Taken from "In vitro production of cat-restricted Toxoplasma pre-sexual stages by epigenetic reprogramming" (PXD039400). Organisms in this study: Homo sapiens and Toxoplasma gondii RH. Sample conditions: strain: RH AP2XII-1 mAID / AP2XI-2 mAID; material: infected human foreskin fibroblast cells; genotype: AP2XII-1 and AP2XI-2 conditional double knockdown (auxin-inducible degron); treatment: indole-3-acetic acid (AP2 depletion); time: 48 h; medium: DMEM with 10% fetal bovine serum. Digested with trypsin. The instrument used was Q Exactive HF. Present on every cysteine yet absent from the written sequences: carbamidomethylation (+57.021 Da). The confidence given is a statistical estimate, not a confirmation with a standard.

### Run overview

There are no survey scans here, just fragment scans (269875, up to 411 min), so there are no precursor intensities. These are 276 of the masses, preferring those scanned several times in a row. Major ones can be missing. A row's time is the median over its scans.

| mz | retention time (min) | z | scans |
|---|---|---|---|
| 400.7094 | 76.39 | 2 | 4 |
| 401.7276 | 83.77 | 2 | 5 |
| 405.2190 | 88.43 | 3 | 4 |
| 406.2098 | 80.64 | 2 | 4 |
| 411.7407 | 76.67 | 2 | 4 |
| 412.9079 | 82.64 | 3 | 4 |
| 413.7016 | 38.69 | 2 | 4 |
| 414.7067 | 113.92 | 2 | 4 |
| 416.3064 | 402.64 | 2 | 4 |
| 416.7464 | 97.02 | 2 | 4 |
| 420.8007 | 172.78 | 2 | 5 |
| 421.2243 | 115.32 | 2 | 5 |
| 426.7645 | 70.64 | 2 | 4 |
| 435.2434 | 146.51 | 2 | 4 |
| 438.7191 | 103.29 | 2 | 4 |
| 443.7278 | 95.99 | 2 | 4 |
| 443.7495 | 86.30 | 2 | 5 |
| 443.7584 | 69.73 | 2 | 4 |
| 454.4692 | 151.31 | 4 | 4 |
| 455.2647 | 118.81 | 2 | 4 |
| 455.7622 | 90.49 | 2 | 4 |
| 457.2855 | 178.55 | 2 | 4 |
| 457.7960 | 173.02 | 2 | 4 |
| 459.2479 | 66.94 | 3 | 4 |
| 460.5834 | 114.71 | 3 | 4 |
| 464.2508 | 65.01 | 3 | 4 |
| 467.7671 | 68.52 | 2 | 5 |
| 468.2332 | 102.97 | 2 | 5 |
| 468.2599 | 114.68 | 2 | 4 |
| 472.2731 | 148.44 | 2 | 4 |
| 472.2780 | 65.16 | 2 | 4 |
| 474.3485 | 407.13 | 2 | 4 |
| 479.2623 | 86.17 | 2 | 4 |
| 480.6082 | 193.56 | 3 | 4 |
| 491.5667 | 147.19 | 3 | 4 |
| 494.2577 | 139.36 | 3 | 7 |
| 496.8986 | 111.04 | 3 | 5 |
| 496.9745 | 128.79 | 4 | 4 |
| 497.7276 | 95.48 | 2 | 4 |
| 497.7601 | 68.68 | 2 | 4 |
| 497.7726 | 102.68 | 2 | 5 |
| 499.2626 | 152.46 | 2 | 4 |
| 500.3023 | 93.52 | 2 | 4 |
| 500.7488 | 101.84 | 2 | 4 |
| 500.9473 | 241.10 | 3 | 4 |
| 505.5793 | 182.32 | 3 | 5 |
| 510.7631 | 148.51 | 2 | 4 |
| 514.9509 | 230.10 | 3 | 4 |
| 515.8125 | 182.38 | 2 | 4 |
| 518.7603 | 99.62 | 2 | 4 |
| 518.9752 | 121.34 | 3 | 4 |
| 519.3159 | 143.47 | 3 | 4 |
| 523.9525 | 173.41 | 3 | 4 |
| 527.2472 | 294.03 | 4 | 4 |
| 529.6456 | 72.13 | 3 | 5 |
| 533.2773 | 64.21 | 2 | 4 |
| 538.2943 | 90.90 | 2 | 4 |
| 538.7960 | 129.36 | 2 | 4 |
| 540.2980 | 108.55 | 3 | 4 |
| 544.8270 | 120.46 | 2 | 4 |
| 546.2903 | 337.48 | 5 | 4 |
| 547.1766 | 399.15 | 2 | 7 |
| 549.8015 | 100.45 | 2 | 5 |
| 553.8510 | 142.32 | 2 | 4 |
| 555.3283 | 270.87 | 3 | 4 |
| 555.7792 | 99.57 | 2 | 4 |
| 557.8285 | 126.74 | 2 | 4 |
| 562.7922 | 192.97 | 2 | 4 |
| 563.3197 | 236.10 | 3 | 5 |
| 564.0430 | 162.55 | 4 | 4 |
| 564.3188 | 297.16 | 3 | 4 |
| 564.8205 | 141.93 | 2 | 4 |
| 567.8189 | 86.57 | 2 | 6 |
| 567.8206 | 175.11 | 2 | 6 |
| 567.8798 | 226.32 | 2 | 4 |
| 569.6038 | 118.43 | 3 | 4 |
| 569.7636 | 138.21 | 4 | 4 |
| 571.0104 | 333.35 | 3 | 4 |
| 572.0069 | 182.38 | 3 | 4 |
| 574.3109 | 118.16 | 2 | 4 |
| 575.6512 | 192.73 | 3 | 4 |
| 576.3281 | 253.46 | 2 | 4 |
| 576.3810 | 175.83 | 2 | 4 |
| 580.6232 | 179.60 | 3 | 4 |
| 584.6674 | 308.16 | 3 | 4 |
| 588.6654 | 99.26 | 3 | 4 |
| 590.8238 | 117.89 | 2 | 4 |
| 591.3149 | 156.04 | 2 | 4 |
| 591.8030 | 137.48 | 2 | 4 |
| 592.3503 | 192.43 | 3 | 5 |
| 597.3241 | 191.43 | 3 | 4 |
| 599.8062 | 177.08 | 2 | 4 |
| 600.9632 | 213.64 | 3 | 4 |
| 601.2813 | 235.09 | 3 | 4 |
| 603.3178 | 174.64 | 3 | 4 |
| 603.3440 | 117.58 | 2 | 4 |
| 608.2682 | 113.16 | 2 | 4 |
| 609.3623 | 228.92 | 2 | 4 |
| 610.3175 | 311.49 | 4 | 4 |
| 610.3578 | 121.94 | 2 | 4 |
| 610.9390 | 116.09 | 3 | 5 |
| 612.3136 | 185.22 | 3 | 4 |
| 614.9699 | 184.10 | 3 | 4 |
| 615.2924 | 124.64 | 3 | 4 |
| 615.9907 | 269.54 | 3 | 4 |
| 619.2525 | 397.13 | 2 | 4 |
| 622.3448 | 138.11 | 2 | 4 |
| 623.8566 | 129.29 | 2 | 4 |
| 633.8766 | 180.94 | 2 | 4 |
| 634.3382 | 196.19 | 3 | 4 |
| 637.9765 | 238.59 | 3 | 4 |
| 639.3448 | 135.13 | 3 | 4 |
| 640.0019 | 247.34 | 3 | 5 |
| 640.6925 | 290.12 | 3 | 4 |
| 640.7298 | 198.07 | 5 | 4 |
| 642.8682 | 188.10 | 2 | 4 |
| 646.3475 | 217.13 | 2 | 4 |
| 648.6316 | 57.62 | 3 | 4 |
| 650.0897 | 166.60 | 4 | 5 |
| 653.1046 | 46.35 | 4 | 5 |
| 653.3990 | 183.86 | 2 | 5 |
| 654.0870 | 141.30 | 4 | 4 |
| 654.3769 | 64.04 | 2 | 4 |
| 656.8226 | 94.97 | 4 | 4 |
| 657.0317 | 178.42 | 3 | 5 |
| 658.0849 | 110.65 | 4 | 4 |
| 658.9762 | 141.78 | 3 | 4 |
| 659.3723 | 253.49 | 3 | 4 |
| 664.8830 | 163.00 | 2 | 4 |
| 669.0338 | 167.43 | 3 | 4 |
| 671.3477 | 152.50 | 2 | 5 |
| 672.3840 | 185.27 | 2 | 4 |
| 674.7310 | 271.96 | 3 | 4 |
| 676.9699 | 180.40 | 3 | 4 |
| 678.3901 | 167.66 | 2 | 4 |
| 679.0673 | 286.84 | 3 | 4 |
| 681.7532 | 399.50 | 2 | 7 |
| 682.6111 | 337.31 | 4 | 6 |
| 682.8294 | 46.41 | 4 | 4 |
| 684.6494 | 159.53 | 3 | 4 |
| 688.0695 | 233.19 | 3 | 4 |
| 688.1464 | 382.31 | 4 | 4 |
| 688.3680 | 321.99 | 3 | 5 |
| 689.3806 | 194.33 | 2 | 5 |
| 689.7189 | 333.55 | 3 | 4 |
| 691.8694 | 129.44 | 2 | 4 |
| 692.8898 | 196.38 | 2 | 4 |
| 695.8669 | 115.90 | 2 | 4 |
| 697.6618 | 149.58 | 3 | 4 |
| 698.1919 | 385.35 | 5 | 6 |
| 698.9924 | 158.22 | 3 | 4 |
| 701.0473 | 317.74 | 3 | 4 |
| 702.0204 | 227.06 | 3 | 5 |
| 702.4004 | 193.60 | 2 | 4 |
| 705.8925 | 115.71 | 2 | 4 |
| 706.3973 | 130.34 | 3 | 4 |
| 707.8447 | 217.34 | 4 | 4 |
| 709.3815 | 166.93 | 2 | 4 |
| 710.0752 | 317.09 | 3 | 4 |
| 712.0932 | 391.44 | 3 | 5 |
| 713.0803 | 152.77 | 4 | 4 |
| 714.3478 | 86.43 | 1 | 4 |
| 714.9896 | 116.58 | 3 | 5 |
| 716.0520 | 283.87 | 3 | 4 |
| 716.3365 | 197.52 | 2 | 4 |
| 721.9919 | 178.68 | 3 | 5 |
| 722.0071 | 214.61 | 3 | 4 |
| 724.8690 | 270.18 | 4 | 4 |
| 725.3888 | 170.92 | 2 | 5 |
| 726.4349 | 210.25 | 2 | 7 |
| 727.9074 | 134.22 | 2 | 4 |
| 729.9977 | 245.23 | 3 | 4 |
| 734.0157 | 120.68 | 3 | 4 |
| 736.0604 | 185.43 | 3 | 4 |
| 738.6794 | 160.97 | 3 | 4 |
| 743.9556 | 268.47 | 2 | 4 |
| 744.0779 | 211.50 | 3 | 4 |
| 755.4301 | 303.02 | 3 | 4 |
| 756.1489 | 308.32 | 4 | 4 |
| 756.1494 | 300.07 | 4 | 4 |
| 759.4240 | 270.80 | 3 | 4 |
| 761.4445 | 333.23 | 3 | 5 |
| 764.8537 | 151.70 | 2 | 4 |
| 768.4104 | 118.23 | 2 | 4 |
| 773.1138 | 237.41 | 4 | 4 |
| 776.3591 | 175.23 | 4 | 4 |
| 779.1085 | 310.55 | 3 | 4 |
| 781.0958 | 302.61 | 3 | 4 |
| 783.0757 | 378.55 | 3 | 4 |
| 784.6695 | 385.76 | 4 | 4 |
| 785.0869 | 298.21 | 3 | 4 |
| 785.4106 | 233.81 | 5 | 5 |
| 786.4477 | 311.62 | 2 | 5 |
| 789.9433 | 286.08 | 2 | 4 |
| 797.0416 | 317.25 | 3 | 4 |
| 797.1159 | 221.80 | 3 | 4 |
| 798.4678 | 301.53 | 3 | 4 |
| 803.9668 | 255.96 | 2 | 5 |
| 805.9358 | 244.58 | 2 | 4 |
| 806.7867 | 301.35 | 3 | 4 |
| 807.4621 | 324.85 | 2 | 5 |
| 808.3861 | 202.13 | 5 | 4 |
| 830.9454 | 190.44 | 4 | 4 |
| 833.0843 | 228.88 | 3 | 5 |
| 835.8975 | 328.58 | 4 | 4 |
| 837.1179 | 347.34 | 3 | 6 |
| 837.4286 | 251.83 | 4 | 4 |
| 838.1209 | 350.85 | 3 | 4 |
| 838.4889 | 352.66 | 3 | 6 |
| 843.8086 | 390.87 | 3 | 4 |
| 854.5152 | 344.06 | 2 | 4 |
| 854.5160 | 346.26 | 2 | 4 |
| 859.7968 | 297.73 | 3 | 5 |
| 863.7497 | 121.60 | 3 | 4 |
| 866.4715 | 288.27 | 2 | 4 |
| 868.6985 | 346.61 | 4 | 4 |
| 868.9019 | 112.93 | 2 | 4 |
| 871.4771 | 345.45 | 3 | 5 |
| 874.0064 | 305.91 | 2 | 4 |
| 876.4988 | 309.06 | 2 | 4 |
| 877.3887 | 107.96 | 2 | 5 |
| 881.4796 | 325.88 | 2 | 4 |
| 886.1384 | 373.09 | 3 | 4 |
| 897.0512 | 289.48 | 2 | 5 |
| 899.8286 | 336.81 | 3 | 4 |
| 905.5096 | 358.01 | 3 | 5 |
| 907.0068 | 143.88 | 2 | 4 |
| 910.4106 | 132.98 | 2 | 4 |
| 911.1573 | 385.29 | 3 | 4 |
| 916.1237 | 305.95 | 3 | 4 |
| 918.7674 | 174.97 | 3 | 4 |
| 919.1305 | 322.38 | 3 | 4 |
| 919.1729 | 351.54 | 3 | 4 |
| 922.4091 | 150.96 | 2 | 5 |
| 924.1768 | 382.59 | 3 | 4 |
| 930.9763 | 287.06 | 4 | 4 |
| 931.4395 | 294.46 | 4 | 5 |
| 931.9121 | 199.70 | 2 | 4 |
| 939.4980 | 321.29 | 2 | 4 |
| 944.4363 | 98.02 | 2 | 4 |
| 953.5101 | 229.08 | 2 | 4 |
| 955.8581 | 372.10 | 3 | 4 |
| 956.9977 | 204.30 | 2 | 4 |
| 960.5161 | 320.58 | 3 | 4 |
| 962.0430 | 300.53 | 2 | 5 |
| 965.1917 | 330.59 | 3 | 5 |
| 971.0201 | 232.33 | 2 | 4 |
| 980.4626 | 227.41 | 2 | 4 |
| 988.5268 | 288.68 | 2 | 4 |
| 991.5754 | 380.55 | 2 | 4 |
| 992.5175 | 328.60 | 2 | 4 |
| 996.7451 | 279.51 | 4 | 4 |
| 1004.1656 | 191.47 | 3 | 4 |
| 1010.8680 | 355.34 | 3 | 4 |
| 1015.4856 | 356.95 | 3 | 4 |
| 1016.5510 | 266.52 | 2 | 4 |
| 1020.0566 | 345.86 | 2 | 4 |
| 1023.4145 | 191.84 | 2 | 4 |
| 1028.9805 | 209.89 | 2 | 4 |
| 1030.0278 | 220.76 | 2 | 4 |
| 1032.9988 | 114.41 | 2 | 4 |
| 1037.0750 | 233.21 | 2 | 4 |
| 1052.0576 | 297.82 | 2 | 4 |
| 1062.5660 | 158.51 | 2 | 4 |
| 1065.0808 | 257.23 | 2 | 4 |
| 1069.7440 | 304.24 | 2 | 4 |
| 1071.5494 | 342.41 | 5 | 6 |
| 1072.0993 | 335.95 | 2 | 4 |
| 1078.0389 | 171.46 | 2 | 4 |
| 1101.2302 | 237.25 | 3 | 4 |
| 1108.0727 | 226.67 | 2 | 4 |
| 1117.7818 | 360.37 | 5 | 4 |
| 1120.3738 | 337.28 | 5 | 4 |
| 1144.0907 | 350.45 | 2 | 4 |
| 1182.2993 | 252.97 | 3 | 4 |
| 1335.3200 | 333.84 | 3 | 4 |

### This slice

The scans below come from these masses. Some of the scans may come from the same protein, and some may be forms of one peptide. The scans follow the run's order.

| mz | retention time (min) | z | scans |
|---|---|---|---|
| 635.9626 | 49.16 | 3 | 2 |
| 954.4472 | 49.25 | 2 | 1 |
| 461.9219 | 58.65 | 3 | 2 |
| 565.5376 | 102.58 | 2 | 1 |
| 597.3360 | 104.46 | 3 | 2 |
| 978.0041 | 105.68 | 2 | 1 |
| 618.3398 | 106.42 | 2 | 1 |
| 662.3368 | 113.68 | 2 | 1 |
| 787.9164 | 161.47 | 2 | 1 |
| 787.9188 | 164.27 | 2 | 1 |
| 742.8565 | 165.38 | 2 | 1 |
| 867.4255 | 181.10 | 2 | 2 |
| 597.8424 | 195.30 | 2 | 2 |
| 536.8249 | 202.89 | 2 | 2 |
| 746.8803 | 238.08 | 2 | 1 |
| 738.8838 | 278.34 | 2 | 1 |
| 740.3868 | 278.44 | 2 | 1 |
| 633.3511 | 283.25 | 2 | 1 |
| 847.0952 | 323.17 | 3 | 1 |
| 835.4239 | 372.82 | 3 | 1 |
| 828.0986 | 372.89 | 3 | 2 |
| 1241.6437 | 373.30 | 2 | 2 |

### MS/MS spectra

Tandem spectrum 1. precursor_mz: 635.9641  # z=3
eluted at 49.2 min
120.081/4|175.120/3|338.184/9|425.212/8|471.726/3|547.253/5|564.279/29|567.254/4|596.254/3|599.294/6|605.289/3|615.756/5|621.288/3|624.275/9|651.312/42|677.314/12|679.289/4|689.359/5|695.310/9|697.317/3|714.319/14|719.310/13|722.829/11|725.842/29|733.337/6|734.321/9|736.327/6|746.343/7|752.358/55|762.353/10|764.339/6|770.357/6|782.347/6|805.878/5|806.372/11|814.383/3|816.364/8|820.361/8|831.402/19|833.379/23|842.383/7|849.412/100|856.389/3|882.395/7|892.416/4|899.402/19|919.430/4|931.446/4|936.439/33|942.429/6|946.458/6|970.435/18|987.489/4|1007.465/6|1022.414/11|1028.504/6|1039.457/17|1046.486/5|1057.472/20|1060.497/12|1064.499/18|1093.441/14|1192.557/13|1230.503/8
Peaks accounted for:
  849.412 y7
  752.358 y6
  651.312 y5
  936.439 y8
  564.279 y4
  1057.472 b10
  831.402 y7-H2O
  899.402 b8
  970.435 b9
  1064.499 y10
  1039.457 b10-H2O
  714.319 b6
  1192.557 y11
  722.829 y13^2
  338.184 y2
  425.212 y7^2
  842.383 b7
  1007.465 y9
  599.294 b5
  547.253 y4-NH3
  1046.486 y10-H2O
  120.081 imm(F)
  919.430 y8-NH3
  175.120 y1
  814.383 a7
Proposed sequence: FQSVHDQGASPTSPEYR
Match confidence: 99%

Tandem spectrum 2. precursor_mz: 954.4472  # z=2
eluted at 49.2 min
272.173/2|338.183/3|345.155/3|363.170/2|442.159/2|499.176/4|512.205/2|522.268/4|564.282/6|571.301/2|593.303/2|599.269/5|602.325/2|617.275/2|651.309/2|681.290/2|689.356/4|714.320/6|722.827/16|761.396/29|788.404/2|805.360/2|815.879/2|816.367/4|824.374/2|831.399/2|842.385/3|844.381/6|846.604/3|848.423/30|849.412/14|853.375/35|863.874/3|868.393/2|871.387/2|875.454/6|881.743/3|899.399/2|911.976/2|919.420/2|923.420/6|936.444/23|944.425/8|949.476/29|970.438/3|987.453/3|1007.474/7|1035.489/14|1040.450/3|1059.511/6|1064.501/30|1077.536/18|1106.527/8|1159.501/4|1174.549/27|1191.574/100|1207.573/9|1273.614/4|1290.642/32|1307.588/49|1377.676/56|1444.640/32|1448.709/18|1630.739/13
Peaks accounted for:
  1307.588 y12
  1444.640 y13
  1064.501 y10
  1174.549 y11-H2O
  936.444 y8
  722.827 y13^2
  849.412 y7
  1630.739 y15
  944.425 precursor-H2O^2
  1007.474 y9
  564.282 y4
  714.320 b6
  338.183 y2
  842.385 b7
  345.155 b3-H2O
  1040.450 b10-NH3
  970.438 b9
  899.399 b8
  651.309 y5
  815.879 y15^2
  831.399 y7-H2O
  919.420 y8-NH3
  824.374 b7-H2O
  363.170 b3
  871.387 y16-NH3^2
Proposed sequence: FQSVHDQGASPTSPEYR selected as M+2
Match confidence: 99%

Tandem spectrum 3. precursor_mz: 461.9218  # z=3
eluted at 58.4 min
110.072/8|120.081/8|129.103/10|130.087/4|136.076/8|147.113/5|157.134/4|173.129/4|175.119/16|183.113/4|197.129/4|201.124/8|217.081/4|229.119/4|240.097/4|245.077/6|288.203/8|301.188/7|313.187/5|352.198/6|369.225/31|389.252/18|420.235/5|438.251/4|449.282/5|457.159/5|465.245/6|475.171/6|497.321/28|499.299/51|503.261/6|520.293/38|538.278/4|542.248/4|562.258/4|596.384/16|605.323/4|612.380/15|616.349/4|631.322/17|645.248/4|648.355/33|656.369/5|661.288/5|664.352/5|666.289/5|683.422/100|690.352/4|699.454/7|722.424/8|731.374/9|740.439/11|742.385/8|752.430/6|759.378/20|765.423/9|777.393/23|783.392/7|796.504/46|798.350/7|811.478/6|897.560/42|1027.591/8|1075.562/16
Peaks accounted for:
  683.422 y6
  796.504 y7
  897.560 y8
  369.225 y3
  497.321 y4
  596.384 y5
  175.119 y1
  201.124 a2
  475.171 int DEET
  352.198 y3-NH3
  449.282 y8^2
  605.323 b11^2
  229.119 b2
Proposed sequence: LDEETLSVKPPR
Match confidence: 99%
Likely co-fragmented peptide: KQM[+15.9949]VIDVLHPGK (3+, m/z 460.93): y1 147.113, y3 301.188, b5 616.349, b6 731.374, y7 765.423

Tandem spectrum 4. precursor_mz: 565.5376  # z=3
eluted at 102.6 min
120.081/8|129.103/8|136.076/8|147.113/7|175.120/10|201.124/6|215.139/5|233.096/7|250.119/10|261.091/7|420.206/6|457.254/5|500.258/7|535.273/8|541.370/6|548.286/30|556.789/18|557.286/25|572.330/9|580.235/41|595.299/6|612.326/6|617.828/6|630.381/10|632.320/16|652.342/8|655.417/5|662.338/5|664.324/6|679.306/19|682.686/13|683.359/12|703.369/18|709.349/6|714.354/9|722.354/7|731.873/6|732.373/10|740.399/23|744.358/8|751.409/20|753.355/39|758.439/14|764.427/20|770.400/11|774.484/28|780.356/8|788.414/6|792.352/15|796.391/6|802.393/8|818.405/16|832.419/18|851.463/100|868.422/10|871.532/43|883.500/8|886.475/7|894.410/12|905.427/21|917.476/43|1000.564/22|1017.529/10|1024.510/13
Peaks accounted for: none
Proposed sequence: no confident match

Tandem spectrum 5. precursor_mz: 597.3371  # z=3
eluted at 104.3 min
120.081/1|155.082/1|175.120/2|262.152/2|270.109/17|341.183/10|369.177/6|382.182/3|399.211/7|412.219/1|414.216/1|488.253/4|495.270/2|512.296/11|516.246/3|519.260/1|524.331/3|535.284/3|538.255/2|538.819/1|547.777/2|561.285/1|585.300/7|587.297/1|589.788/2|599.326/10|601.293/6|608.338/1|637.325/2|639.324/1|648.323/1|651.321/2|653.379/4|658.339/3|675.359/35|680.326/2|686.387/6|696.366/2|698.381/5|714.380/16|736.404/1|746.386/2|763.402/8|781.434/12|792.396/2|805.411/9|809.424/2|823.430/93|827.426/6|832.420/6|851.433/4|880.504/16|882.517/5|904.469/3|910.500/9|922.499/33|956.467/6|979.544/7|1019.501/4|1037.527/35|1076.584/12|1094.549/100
Peaks accounted for:
  714.380 b6
  880.504 y7
  781.434 y6
  910.500 b8
  686.387 a6
  601.293 b5
  653.379 y5
  524.331 y4
  696.366 b6-H2O
  175.120 y1
  538.819 y9^2
Proposed sequence: DRLESIPVVQEHLVR
Match confidence: 90%

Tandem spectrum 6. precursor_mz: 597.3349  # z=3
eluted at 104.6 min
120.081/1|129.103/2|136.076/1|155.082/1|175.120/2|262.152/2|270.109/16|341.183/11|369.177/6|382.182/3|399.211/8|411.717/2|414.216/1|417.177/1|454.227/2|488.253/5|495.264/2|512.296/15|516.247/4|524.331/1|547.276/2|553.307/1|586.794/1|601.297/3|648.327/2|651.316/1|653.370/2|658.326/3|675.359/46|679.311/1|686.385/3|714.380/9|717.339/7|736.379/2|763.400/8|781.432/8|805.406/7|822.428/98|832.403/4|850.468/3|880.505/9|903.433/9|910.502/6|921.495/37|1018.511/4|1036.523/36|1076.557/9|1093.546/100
The same precursor as scan 5 and at about the same time. Recurring here: scan 5's b5, b6, b8, y1, y4, y5, y6 and y7.
Peaks accounted for:
  714.380 b6
  880.505 y7
  781.432 y6
  910.502 b8
  601.297 b5
  686.385 a6
  175.120 y1
  653.370 y5
  524.331 y4
Proposed sequence: DRLESIPVVQEHLVR
Match confidence: 90%

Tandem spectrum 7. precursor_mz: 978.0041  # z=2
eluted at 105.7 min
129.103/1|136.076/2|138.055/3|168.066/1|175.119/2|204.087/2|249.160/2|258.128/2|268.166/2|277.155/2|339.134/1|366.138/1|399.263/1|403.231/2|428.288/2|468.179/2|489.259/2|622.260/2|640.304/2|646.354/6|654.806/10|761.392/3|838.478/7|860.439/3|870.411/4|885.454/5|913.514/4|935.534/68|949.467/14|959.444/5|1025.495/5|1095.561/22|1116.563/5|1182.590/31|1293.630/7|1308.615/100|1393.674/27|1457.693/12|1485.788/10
Peaks accounted for:
  935.534 y8
  1182.590 y10
  1095.561 y9
  1457.693 y12
  838.478 y7
  1293.630 b12-H2O
  403.231 y3
  175.119 y1
  268.166 b3-H2O
  399.263 b4
Proposed sequence: LATLVM[+15.9949]QSCPPPLQVER
Match confidence: 90%

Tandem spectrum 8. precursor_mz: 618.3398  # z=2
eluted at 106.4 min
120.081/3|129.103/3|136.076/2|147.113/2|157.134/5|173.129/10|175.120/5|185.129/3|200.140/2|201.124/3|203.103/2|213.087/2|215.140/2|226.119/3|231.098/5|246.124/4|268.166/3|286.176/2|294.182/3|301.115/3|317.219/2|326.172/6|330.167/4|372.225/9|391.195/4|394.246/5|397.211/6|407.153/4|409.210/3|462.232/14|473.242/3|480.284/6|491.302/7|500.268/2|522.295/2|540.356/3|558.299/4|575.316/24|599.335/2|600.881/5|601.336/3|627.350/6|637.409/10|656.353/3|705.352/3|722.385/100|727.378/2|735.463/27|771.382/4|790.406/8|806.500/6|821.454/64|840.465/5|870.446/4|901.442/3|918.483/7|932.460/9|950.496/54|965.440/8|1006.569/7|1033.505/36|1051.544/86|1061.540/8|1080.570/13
Peaks accounted for:
  722.385 y6
  1051.544 y9
  821.454 y7
  950.496 y8
  575.316 y5
  462.232 y4
  397.211 b4-H2O
  231.098 int TE
  175.120 y1
  157.134 a2
  391.195 y3
  330.167 int TEV
  268.166 b3-H2O
  185.129 b2
  705.352 y6-NH3
  120.081 imm(F)
  215.140 int LT
  286.176 b3
  203.103 int TE-CO
  213.087 int TE-H2O
Proposed sequence: ALTEVFIASER
Match confidence: 99%

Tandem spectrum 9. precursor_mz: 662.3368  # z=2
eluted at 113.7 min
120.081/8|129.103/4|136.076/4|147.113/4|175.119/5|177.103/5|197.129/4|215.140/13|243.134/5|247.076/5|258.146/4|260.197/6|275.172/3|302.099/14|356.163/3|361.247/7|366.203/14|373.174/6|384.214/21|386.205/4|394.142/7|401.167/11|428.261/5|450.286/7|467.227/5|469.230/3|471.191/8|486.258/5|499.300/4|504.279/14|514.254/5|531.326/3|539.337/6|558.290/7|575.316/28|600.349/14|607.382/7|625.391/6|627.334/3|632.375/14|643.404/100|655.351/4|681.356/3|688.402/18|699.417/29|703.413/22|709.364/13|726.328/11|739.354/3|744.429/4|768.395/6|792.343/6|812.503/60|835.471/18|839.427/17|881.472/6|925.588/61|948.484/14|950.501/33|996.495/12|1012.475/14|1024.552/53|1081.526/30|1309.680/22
Peaks accounted for:
  950.501 y8
  575.316 y5
  835.471 y7
  688.402 y6
  504.279 y4
  215.140 a2
  471.191 b4-H2O
  120.081 imm(F)
  558.290 y5-NH3
  394.142 int MDF
  243.134 b2
  386.205 y3-NH3
  258.146 y2-NH3
  147.113 y1
  129.103 y1-H2O
  356.163 b3-H2O
  275.172 y2
Proposed sequence: EIMDFIATQQK
Match confidence: 99%

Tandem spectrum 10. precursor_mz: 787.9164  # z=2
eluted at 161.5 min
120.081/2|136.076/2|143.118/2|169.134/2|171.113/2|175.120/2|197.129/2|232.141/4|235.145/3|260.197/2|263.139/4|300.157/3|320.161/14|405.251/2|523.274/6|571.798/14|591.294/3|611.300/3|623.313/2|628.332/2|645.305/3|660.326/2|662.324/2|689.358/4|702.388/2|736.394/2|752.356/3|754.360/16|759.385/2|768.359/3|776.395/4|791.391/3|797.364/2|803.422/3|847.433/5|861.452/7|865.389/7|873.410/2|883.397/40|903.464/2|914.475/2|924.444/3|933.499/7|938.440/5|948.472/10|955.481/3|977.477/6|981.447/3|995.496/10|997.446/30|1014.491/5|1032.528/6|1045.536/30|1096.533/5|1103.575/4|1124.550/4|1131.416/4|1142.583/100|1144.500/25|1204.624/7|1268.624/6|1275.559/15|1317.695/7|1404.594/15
Peaks accounted for:
  1142.583 y10
  1045.536 y9
  320.161 b3
  571.798 y10^2
  948.472 y8
  523.274 y9^2
  847.433 y7
  263.139 b2
  776.395 y6
  689.358 y5
  235.145 a2
  136.076 imm(Y)
  628.332 y11^2
  260.197 y2
Proposed sequence: VYGLPPTASWQDLK
Match confidence: 99%

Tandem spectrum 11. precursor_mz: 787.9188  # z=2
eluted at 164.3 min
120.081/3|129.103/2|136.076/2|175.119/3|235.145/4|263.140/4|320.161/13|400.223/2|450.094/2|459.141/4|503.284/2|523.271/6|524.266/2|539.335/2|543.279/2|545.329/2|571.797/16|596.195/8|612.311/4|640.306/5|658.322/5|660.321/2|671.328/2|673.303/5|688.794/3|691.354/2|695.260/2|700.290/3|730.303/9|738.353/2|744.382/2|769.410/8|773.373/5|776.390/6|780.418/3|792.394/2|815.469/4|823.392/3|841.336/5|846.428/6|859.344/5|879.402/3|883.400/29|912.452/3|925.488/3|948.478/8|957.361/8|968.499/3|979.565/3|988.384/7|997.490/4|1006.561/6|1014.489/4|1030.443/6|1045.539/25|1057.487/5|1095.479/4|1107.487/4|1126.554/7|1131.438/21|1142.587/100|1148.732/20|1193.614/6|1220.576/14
Same precursor as scan 10, but 3 min later. The peaks in common include that scan's b2, b3, y6, y8, y9, y9^2, y10 and y10^2.
Peaks accounted for:
  1142.587 y10
  1045.539 y9
  571.797 y10^2
  320.161 b3
  948.478 y8
  523.271 y9^2
  776.390 y6
  640.306 int PPTASW
  235.145 a2
  263.140 b2
  136.076 imm(Y)
  503.284 y4
  129.103 y1-H2O
Proposed sequence: VYGLPPTASWQDLK
Match confidence: 99%

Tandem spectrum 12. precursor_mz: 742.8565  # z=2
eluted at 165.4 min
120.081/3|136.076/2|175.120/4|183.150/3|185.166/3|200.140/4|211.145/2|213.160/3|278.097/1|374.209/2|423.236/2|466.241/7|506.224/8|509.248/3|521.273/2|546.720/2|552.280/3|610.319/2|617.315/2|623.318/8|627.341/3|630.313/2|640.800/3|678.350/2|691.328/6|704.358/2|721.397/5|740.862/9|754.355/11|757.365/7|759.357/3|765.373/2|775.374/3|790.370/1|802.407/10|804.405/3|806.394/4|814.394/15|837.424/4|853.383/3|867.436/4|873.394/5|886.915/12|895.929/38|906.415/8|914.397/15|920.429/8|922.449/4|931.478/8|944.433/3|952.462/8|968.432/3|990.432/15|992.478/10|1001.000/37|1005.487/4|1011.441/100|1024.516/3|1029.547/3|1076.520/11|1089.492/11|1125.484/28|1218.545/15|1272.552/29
Peaks accounted for:
  1011.441 y8
  1272.552 y10
  1125.484 y9
  754.355 y6
  506.224 y8^2
  623.318 y5
  175.120 y1
  185.166 a2
  213.160 b2
  552.280 y4
  120.081 imm(F)
  423.236 y3
Proposed sequence: VLFNPCMAEFTR
Match confidence: 99%

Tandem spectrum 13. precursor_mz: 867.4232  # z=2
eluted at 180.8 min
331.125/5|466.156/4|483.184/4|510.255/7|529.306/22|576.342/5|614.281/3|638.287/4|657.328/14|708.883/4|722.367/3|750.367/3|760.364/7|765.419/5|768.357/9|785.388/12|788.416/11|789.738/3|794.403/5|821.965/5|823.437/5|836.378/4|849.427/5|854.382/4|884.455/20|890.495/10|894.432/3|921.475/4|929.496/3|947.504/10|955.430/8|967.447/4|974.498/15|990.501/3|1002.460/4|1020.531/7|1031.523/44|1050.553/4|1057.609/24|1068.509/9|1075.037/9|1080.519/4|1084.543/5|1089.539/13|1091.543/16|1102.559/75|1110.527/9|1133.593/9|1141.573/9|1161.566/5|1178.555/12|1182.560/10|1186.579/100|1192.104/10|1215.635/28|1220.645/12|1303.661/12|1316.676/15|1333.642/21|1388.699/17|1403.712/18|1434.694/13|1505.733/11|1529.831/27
Peaks accounted for:
  1102.559 y9
  1031.523 y8
  1215.635 y10
  884.455 y7
  1403.712 y12
  1316.676 y11
  657.328 y5
  785.388 y6
  768.357 y6-NH3
  510.255 y4
  1084.543 y9-H2O
  331.125 b3
  614.281 b6-H2O
Proposed sequence: TNDSTIAFVQFAEYK
Match confidence: 99%
Likely co-fragmented peptide: LIATFPDTLTYSAYR (2+, m/z 866.45): y6 760.364, y8 974.498, y10 1186.579, y11 1333.642, y12 1434.694, y13 1505.733

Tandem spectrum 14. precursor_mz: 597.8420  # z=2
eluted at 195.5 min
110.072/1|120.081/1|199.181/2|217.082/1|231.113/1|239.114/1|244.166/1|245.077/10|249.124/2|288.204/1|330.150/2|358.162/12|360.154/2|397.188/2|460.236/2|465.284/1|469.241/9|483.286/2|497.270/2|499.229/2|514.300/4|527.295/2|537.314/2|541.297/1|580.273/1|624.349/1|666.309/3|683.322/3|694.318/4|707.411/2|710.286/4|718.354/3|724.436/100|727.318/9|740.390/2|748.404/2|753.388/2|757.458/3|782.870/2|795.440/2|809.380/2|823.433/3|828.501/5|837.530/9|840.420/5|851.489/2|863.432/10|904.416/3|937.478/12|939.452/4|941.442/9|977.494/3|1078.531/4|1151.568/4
Peaks accounted for:
  724.436 y6
  358.162 b3
  245.077 b2
  514.300 y4
  707.411 y6-NH3
  497.270 y4-NH3
  288.204 y2
  217.082 a2
Proposed sequence: DELIPLPELR
Match confidence: 99%

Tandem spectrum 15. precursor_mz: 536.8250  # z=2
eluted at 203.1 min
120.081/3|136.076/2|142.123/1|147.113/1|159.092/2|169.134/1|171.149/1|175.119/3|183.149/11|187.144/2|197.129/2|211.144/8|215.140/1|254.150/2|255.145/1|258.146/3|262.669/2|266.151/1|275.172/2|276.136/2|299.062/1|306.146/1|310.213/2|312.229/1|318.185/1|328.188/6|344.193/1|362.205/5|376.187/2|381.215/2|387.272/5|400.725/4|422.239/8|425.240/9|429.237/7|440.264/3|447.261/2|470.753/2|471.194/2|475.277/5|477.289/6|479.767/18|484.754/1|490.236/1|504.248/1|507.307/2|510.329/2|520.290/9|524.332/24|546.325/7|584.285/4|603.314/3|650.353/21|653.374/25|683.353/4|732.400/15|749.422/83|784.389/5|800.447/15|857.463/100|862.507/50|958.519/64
Peaks accounted for:
  749.422 y6
  862.507 y7
  650.353 y5
  732.400 y6-NH3
  183.149 a2
  425.240 int PIVD
  211.144 b2
  422.239 y3
  328.188 int IVD
  120.081 imm(F)
  258.146 y2-NH3
  275.172 y2
  376.187 int DLF
  310.213 int PIV
  504.248 int DLFQ
  147.113 y1
Proposed sequence: IPIVDLFQK
Match confidence: 99%

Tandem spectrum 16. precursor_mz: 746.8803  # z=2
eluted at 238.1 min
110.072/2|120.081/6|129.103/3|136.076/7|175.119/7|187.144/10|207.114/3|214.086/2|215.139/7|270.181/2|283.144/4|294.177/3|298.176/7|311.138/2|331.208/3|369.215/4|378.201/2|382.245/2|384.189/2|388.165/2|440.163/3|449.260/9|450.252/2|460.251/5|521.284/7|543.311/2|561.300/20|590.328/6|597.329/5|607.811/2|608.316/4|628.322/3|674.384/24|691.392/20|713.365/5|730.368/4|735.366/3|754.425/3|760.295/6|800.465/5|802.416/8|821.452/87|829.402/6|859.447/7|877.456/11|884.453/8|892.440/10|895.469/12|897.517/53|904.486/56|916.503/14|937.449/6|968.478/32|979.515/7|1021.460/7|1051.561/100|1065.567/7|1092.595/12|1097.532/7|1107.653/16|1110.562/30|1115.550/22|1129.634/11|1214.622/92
Peaks accounted for:
  1051.561 y9-CH4SO
  1214.622 y10-CH4SO
  821.452 y7
  904.486 y8-CH4SO
  968.478 y8
  674.384 y6
  1115.550 y9
  561.300 y5
  187.144 a2
  215.139 b2
  1097.532 y9-H2O
  136.076 imm(Y)
  175.119 y1
  120.081 imm(F)
  460.251 y4
  331.208 y3
  378.201 b3
Proposed sequence: TLYFM[+15.9949]FLTEGVR
Match confidence: 99%

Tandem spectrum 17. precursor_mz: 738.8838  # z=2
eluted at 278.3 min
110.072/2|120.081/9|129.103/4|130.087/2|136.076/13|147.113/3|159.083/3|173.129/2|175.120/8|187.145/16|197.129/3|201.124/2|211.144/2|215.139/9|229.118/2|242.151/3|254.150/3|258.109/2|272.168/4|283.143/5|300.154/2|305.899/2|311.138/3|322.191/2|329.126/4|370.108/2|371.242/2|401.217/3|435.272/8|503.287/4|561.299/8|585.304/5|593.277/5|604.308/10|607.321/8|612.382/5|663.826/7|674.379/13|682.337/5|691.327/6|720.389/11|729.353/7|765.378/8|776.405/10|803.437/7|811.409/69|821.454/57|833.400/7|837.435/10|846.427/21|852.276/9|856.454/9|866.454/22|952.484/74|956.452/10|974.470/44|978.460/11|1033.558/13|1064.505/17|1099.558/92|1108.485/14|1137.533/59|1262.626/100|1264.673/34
Relative to scan 16, this peptide measures about 15.99 Da lighter. Shared peaks include scan 16's b2, y1, y5, y6 and y7. Shifted by that mass: that scan's y8 to 952.484, y9 to 1099.558.
Peaks accounted for:
  1262.626 y10
  1099.558 y9
  952.484 y8
  821.454 y7
  187.145 a2
  136.076 imm(Y)
  674.379 y6
  215.139 b2
  120.081 imm(F)
  561.299 y5
  175.120 y1
  803.437 y7-H2O
  283.143 int YF-CO
  311.138 int YF
  197.129 b2-H2O
Proposed sequence: TLYFMFLTEGVR
Match confidence: 99%

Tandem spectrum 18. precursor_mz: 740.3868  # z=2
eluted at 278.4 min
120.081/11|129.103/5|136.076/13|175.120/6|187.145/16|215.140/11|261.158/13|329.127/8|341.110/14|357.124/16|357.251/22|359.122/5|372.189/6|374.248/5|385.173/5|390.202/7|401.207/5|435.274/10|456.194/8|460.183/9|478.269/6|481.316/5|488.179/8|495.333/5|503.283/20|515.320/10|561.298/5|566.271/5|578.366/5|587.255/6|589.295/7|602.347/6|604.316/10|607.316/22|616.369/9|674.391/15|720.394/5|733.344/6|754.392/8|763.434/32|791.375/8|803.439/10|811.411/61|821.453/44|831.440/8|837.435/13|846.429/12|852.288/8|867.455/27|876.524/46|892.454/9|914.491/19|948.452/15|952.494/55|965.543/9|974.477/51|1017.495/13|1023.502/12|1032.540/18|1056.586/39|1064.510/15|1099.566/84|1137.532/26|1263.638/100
Peaks accounted for:
  1099.566 y9
  952.494 y8
  821.453 y7
  187.145 a2
  674.391 y6
  136.076 imm(Y)
  215.140 b2
  120.081 imm(F)
  803.439 y7-H2O
  175.120 y1
  561.298 y5
  401.207 int LTEG
Proposed sequence: TLYFMFLTEGVR selected as M+3
Match confidence: 99%

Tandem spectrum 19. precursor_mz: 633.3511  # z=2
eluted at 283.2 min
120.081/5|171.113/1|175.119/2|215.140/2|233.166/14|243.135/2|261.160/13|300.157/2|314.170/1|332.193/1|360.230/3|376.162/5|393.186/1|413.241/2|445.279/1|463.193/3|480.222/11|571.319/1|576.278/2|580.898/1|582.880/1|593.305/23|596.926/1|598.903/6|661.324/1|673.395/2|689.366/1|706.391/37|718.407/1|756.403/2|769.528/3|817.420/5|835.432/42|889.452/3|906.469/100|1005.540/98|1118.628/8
Peaks accounted for:
  906.469 y7
  1005.540 y8
  835.432 y6
  706.391 y5
  593.305 y4
  233.166 a2
  261.160 b2
  480.222 y3
  1118.628 y9
  120.081 imm(F)
  817.420 y6-H2O
  376.162 y2-NH3
  463.193 y3-NH3
  889.452 y7-NH3
  360.230 b3
  576.278 y4-NH3
  300.157 int VAE
  175.119 y1
  215.140 int EI-CO
  413.241 int LVAE
  673.395 b6
  243.135 int EI
  314.170 int AEI
  171.113 int VA
  689.366 y5-NH3
  393.186 y2
Proposed sequence: FLVAEILSW[+31.9898]R
Match confidence: 90%

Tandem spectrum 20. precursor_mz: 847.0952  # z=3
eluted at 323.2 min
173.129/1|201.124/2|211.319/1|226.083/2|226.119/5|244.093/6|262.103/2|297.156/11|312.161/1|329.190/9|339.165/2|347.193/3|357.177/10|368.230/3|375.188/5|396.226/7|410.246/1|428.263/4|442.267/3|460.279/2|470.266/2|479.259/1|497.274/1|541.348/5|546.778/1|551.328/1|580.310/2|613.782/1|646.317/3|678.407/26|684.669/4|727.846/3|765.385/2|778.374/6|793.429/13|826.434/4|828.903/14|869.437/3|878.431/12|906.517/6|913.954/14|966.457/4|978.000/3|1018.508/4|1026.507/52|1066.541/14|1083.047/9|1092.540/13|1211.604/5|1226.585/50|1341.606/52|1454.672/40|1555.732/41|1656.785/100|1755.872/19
Peaks accounted for:
  1656.785 y14
  1026.507 y18^2
  1341.606 y11
  1226.585 y10
  1555.732 y13
  1454.672 y12
  678.407 y6
  1755.872 y15
  913.954 y16^2
  1066.541 y9
  828.903 y14^2
  793.429 y7
  878.431 y15^2
  297.156 int PQA
  357.177 b4-H2O
  329.190 y3
  1083.047 y19^2
  396.226 int PQAV
  778.374 y13^2
  244.093 b3-H2O
  906.517 y8
  541.348 y5
  226.119 int PQ
  375.188 b4
  428.263 y4
  347.193 a4
  727.846 y12^2
  869.437 y15-H2O^2
  262.103 b3
  201.124 int SI
  470.266 b5-H2O
  613.782 y10^2
  312.161 y3-NH3
  497.274 int PQAVT
  173.129 int SI-CO
  479.259 int LDHL
Proposed sequence: SSSILPQAVTTLDCCLDHLVGPR
Match confidence: 99%

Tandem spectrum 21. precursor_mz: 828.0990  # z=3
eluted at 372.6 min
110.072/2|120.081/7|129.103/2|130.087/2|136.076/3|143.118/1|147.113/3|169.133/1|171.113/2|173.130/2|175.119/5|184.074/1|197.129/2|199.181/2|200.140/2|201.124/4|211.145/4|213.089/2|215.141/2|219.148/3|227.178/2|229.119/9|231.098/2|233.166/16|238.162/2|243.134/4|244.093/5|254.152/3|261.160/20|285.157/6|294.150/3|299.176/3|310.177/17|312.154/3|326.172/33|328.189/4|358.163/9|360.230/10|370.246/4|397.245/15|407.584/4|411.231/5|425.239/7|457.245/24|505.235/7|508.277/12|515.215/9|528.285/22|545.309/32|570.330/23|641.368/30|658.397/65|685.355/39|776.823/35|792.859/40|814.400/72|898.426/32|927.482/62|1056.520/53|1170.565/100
Peaks accounted for:
  1170.565 y9
  814.400 y6
  658.397 b6
  927.482 y7
  1056.520 y8
  685.355 y5
  326.172 int PLD
  545.309 b5
  641.368 b6-NH3
  457.245 y3
  570.330 y4
  528.285 b5-NH3
  261.160 b2
  310.177 y2
  233.166 a2
  360.230 b3
  229.119 int LD
  358.163 int LED
  120.081 imm(F)
  425.239 int PLDV
  285.157 int VAN
  244.093 int EN
  201.124 int VT
  328.189 int LDV
  243.134 int EL
  211.145 int LP
  136.076 imm(Y)
  147.113 y1
  215.141 int EL-CO
  129.103 y1-H2O
  231.098 int TE
  213.089 int TE-H2O
  130.087 y1-NH3
  173.130 int VT-CO
  171.113 int VA
  143.118 int VA-CO
Proposed sequence: IFVANLPLDVTENELEDLFYK
Match confidence: 99%

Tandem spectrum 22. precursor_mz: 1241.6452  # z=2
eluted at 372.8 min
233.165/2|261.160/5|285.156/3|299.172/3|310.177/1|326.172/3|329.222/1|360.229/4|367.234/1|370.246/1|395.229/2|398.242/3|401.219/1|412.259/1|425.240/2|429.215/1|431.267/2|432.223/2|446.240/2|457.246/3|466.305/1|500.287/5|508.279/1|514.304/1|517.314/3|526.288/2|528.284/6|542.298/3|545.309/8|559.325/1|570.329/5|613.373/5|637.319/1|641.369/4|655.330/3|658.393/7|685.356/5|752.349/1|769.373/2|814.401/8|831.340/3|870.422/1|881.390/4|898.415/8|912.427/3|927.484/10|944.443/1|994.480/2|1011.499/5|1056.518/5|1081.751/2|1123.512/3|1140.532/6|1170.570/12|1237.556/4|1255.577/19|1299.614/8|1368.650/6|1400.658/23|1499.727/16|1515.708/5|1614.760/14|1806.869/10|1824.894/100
The same neutral mass as scan 21, at another charge and at about the same time. Shared peaks include scan 21's y2, y3, y4, y5, y6, y7, y8 and y9.
Peaks accounted for:
  1824.894 y15
  1400.658 y11
  1499.727 y12
  1614.760 y13
  1170.570 y9
  927.484 y7
  1806.869 y15-H2O
  545.309 b5
  1299.614 y10
  814.401 y6
  658.393 b6
  528.284 b5-NH3
  261.160 b2
  570.329 y4
  1056.518 y8
  685.356 y5
  360.229 b3
  641.369 b6-NH3
  398.242 int VANL
  517.314 a5
  326.172 int PLD
  457.246 y3
  299.172 int ANL
  655.330 int PLDVTE
  285.156 int VAN
  425.240 int PLDV
  432.223 int FVAN
  526.288 int PLDVT
  431.267 b4
  233.165 a2
  310.177 y2
Proposed sequence: IFVANLPLDVTENELEDLFYK
Match confidence: 99%

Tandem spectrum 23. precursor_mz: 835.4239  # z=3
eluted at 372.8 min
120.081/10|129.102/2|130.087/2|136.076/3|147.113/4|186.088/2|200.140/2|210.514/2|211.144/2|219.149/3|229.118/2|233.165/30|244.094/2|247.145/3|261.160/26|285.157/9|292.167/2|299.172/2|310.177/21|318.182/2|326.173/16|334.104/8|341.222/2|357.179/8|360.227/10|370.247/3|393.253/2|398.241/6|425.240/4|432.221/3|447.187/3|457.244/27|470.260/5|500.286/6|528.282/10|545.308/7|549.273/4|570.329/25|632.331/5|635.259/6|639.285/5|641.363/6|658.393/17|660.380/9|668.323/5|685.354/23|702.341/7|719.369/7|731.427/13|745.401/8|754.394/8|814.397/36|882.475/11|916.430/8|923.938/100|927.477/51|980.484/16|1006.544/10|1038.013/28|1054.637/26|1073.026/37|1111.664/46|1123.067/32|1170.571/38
Relative to scan 22, the neutral mass is about 21.97 Da heavier. Recurring here: that scan's b6, y2, y3, y4, y5, y6, y7 and y9.
Peaks accounted for:
  923.938 y15^2
  927.477 y7
  1170.571 y9
  1073.026 y18^2
  814.397 y6
  233.165 a2
  457.244 y3
  261.160 b2
  570.329 y4
  685.354 y5
  310.177 y2
  658.393 b6
  980.484 y16^2
  528.282 b5-NH3
  360.227 b3
  120.081 imm(F)
  285.157 int VAN
  357.179 int NEL
  545.308 b5
  398.241 int VANL
  641.363 b6-NH3
  668.323 y5-NH3
  147.113 y1
  432.221 int FVAN
  219.149 int FV-CO
  136.076 imm(Y)
  247.145 int FV
  318.182 int FVA
  186.088 int AN
  129.102 y1-H2O
  299.172 int ANL
  211.144 int LP
  292.167 y2-H2O
  229.118 int DL
  244.094 int EN
  130.087 y1-NH3
Proposed sequence: IFVANLPLDVTENELEDLFYK and a sodium ion in place of a proton (+21.982 Da), position not fixed by the fragments
Match confidence: 90%

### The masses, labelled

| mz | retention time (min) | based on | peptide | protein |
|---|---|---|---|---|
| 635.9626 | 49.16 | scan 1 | FQSVHDQGASPTSPEYR | RING-type E3 ubiquitin transferase (A0A7J6K7R6) |
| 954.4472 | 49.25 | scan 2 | FQSVHDQGASPTSPEYR selected as M+2 | RING-type E3 ubiquitin transferase (A0A7J6K7R6) |
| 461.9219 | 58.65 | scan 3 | LDEETLSVKPPR | RING-type E3 ubiquitin transferase (A0A7J6K7R6) |
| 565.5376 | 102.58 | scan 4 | unassigned | - |
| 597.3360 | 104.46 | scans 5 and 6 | DRLESIPVVQEHLVR | RING-type E3 ubiquitin transferase (A0A7J6K7R6) |
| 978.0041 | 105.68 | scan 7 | LATLVM[+15.9949]QSCPPPLQVER | RING-type E3 ubiquitin transferase (A0A7J6K7R6) |
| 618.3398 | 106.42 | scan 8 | ALTEVFIASER | RING-type E3 ubiquitin transferase (A0A7J6K7R6) |
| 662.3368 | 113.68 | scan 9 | EIMDFIATQQK | RING-type E3 ubiquitin transferase (A0A7J6K7R6) |
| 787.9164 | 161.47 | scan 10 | VYGLPPTASWQDLK | Splicing factor, putative (A0A0F7UVS9) |
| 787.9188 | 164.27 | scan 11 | VYGLPPTASWQDLK | Splicing factor, putative (A0A0F7UVS9) |
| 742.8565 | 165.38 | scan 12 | VLFNPCMAEFTR | RING-type E3 ubiquitin transferase (A0A7J6K7R6) |
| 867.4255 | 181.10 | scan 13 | TNDSTIAFVQFAEYK | Splicing factor, putative (A0A0F7UVS9) |
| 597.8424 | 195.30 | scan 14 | DELIPLPELR | RING-type E3 ubiquitin transferase (A0A7J6K7R6) |
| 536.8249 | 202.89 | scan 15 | IPIVDLFQK | RING-type E3 ubiquitin transferase (A0A7J6K7R6) |
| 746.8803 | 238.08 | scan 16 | TLYFM[+15.9949]FLTEGVR | RING-type E3 ubiquitin transferase (A0A7J6K7R6) |
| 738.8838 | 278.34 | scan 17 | TLYFMFLTEGVR | RING-type E3 ubiquitin transferase (A0A7J6K7R6) |
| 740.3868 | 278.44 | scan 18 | TLYFMFLTEGVR selected as M+3 | RING-type E3 ubiquitin transferase (A0A7J6K7R6) |
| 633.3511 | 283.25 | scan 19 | FLVAEILSW[+31.9898]R | RING-type E3 ubiquitin transferase (A0A7J6K7R6) |
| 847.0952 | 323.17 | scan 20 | SSSILPQAVTTLDCCLDHLVGPR | RING-type E3 ubiquitin transferase (A0A7J6K7R6) |
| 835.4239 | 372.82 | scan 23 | IFVANLPLDVTENELEDLFYK with a sodium ion in place of a proton (+21.982 Da) (unlocalised) | Splicing factor, putative (A0A0F7UVS9) |
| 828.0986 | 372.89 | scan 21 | IFVANLPLDVTENELEDLFYK | Splicing factor, putative (A0A0F7UVS9) |
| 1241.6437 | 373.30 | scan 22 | IFVANLPLDVTENELEDLFYK | Splicing factor, putative (A0A0F7UVS9) |

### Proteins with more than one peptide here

- Scans 1, 2, 3, 5, 6, 7, 8, 9, 12, 14, 15, 16, 17, 18, 19 and 20: 12 peptides of RING-type E3 ubiquitin transferase (TGRH88_032910, A0A7J6K7R6, Toxoplasma gondii). These scans cover residues 471-482, 487-513, 551-579, 683-720, 731-739, 891-913, 1064-1073 and 1075-1085 of its 1089 residues.
- Scans 10, 11, 13, 21, 22 and 23: 3 peptides of Splicing factor, putative (BN1205_010740, A0A0F7UVS9, Toxoplasma gondii). These scans cover residues 22-42, 56-70 and 135-148 of its 462 residues.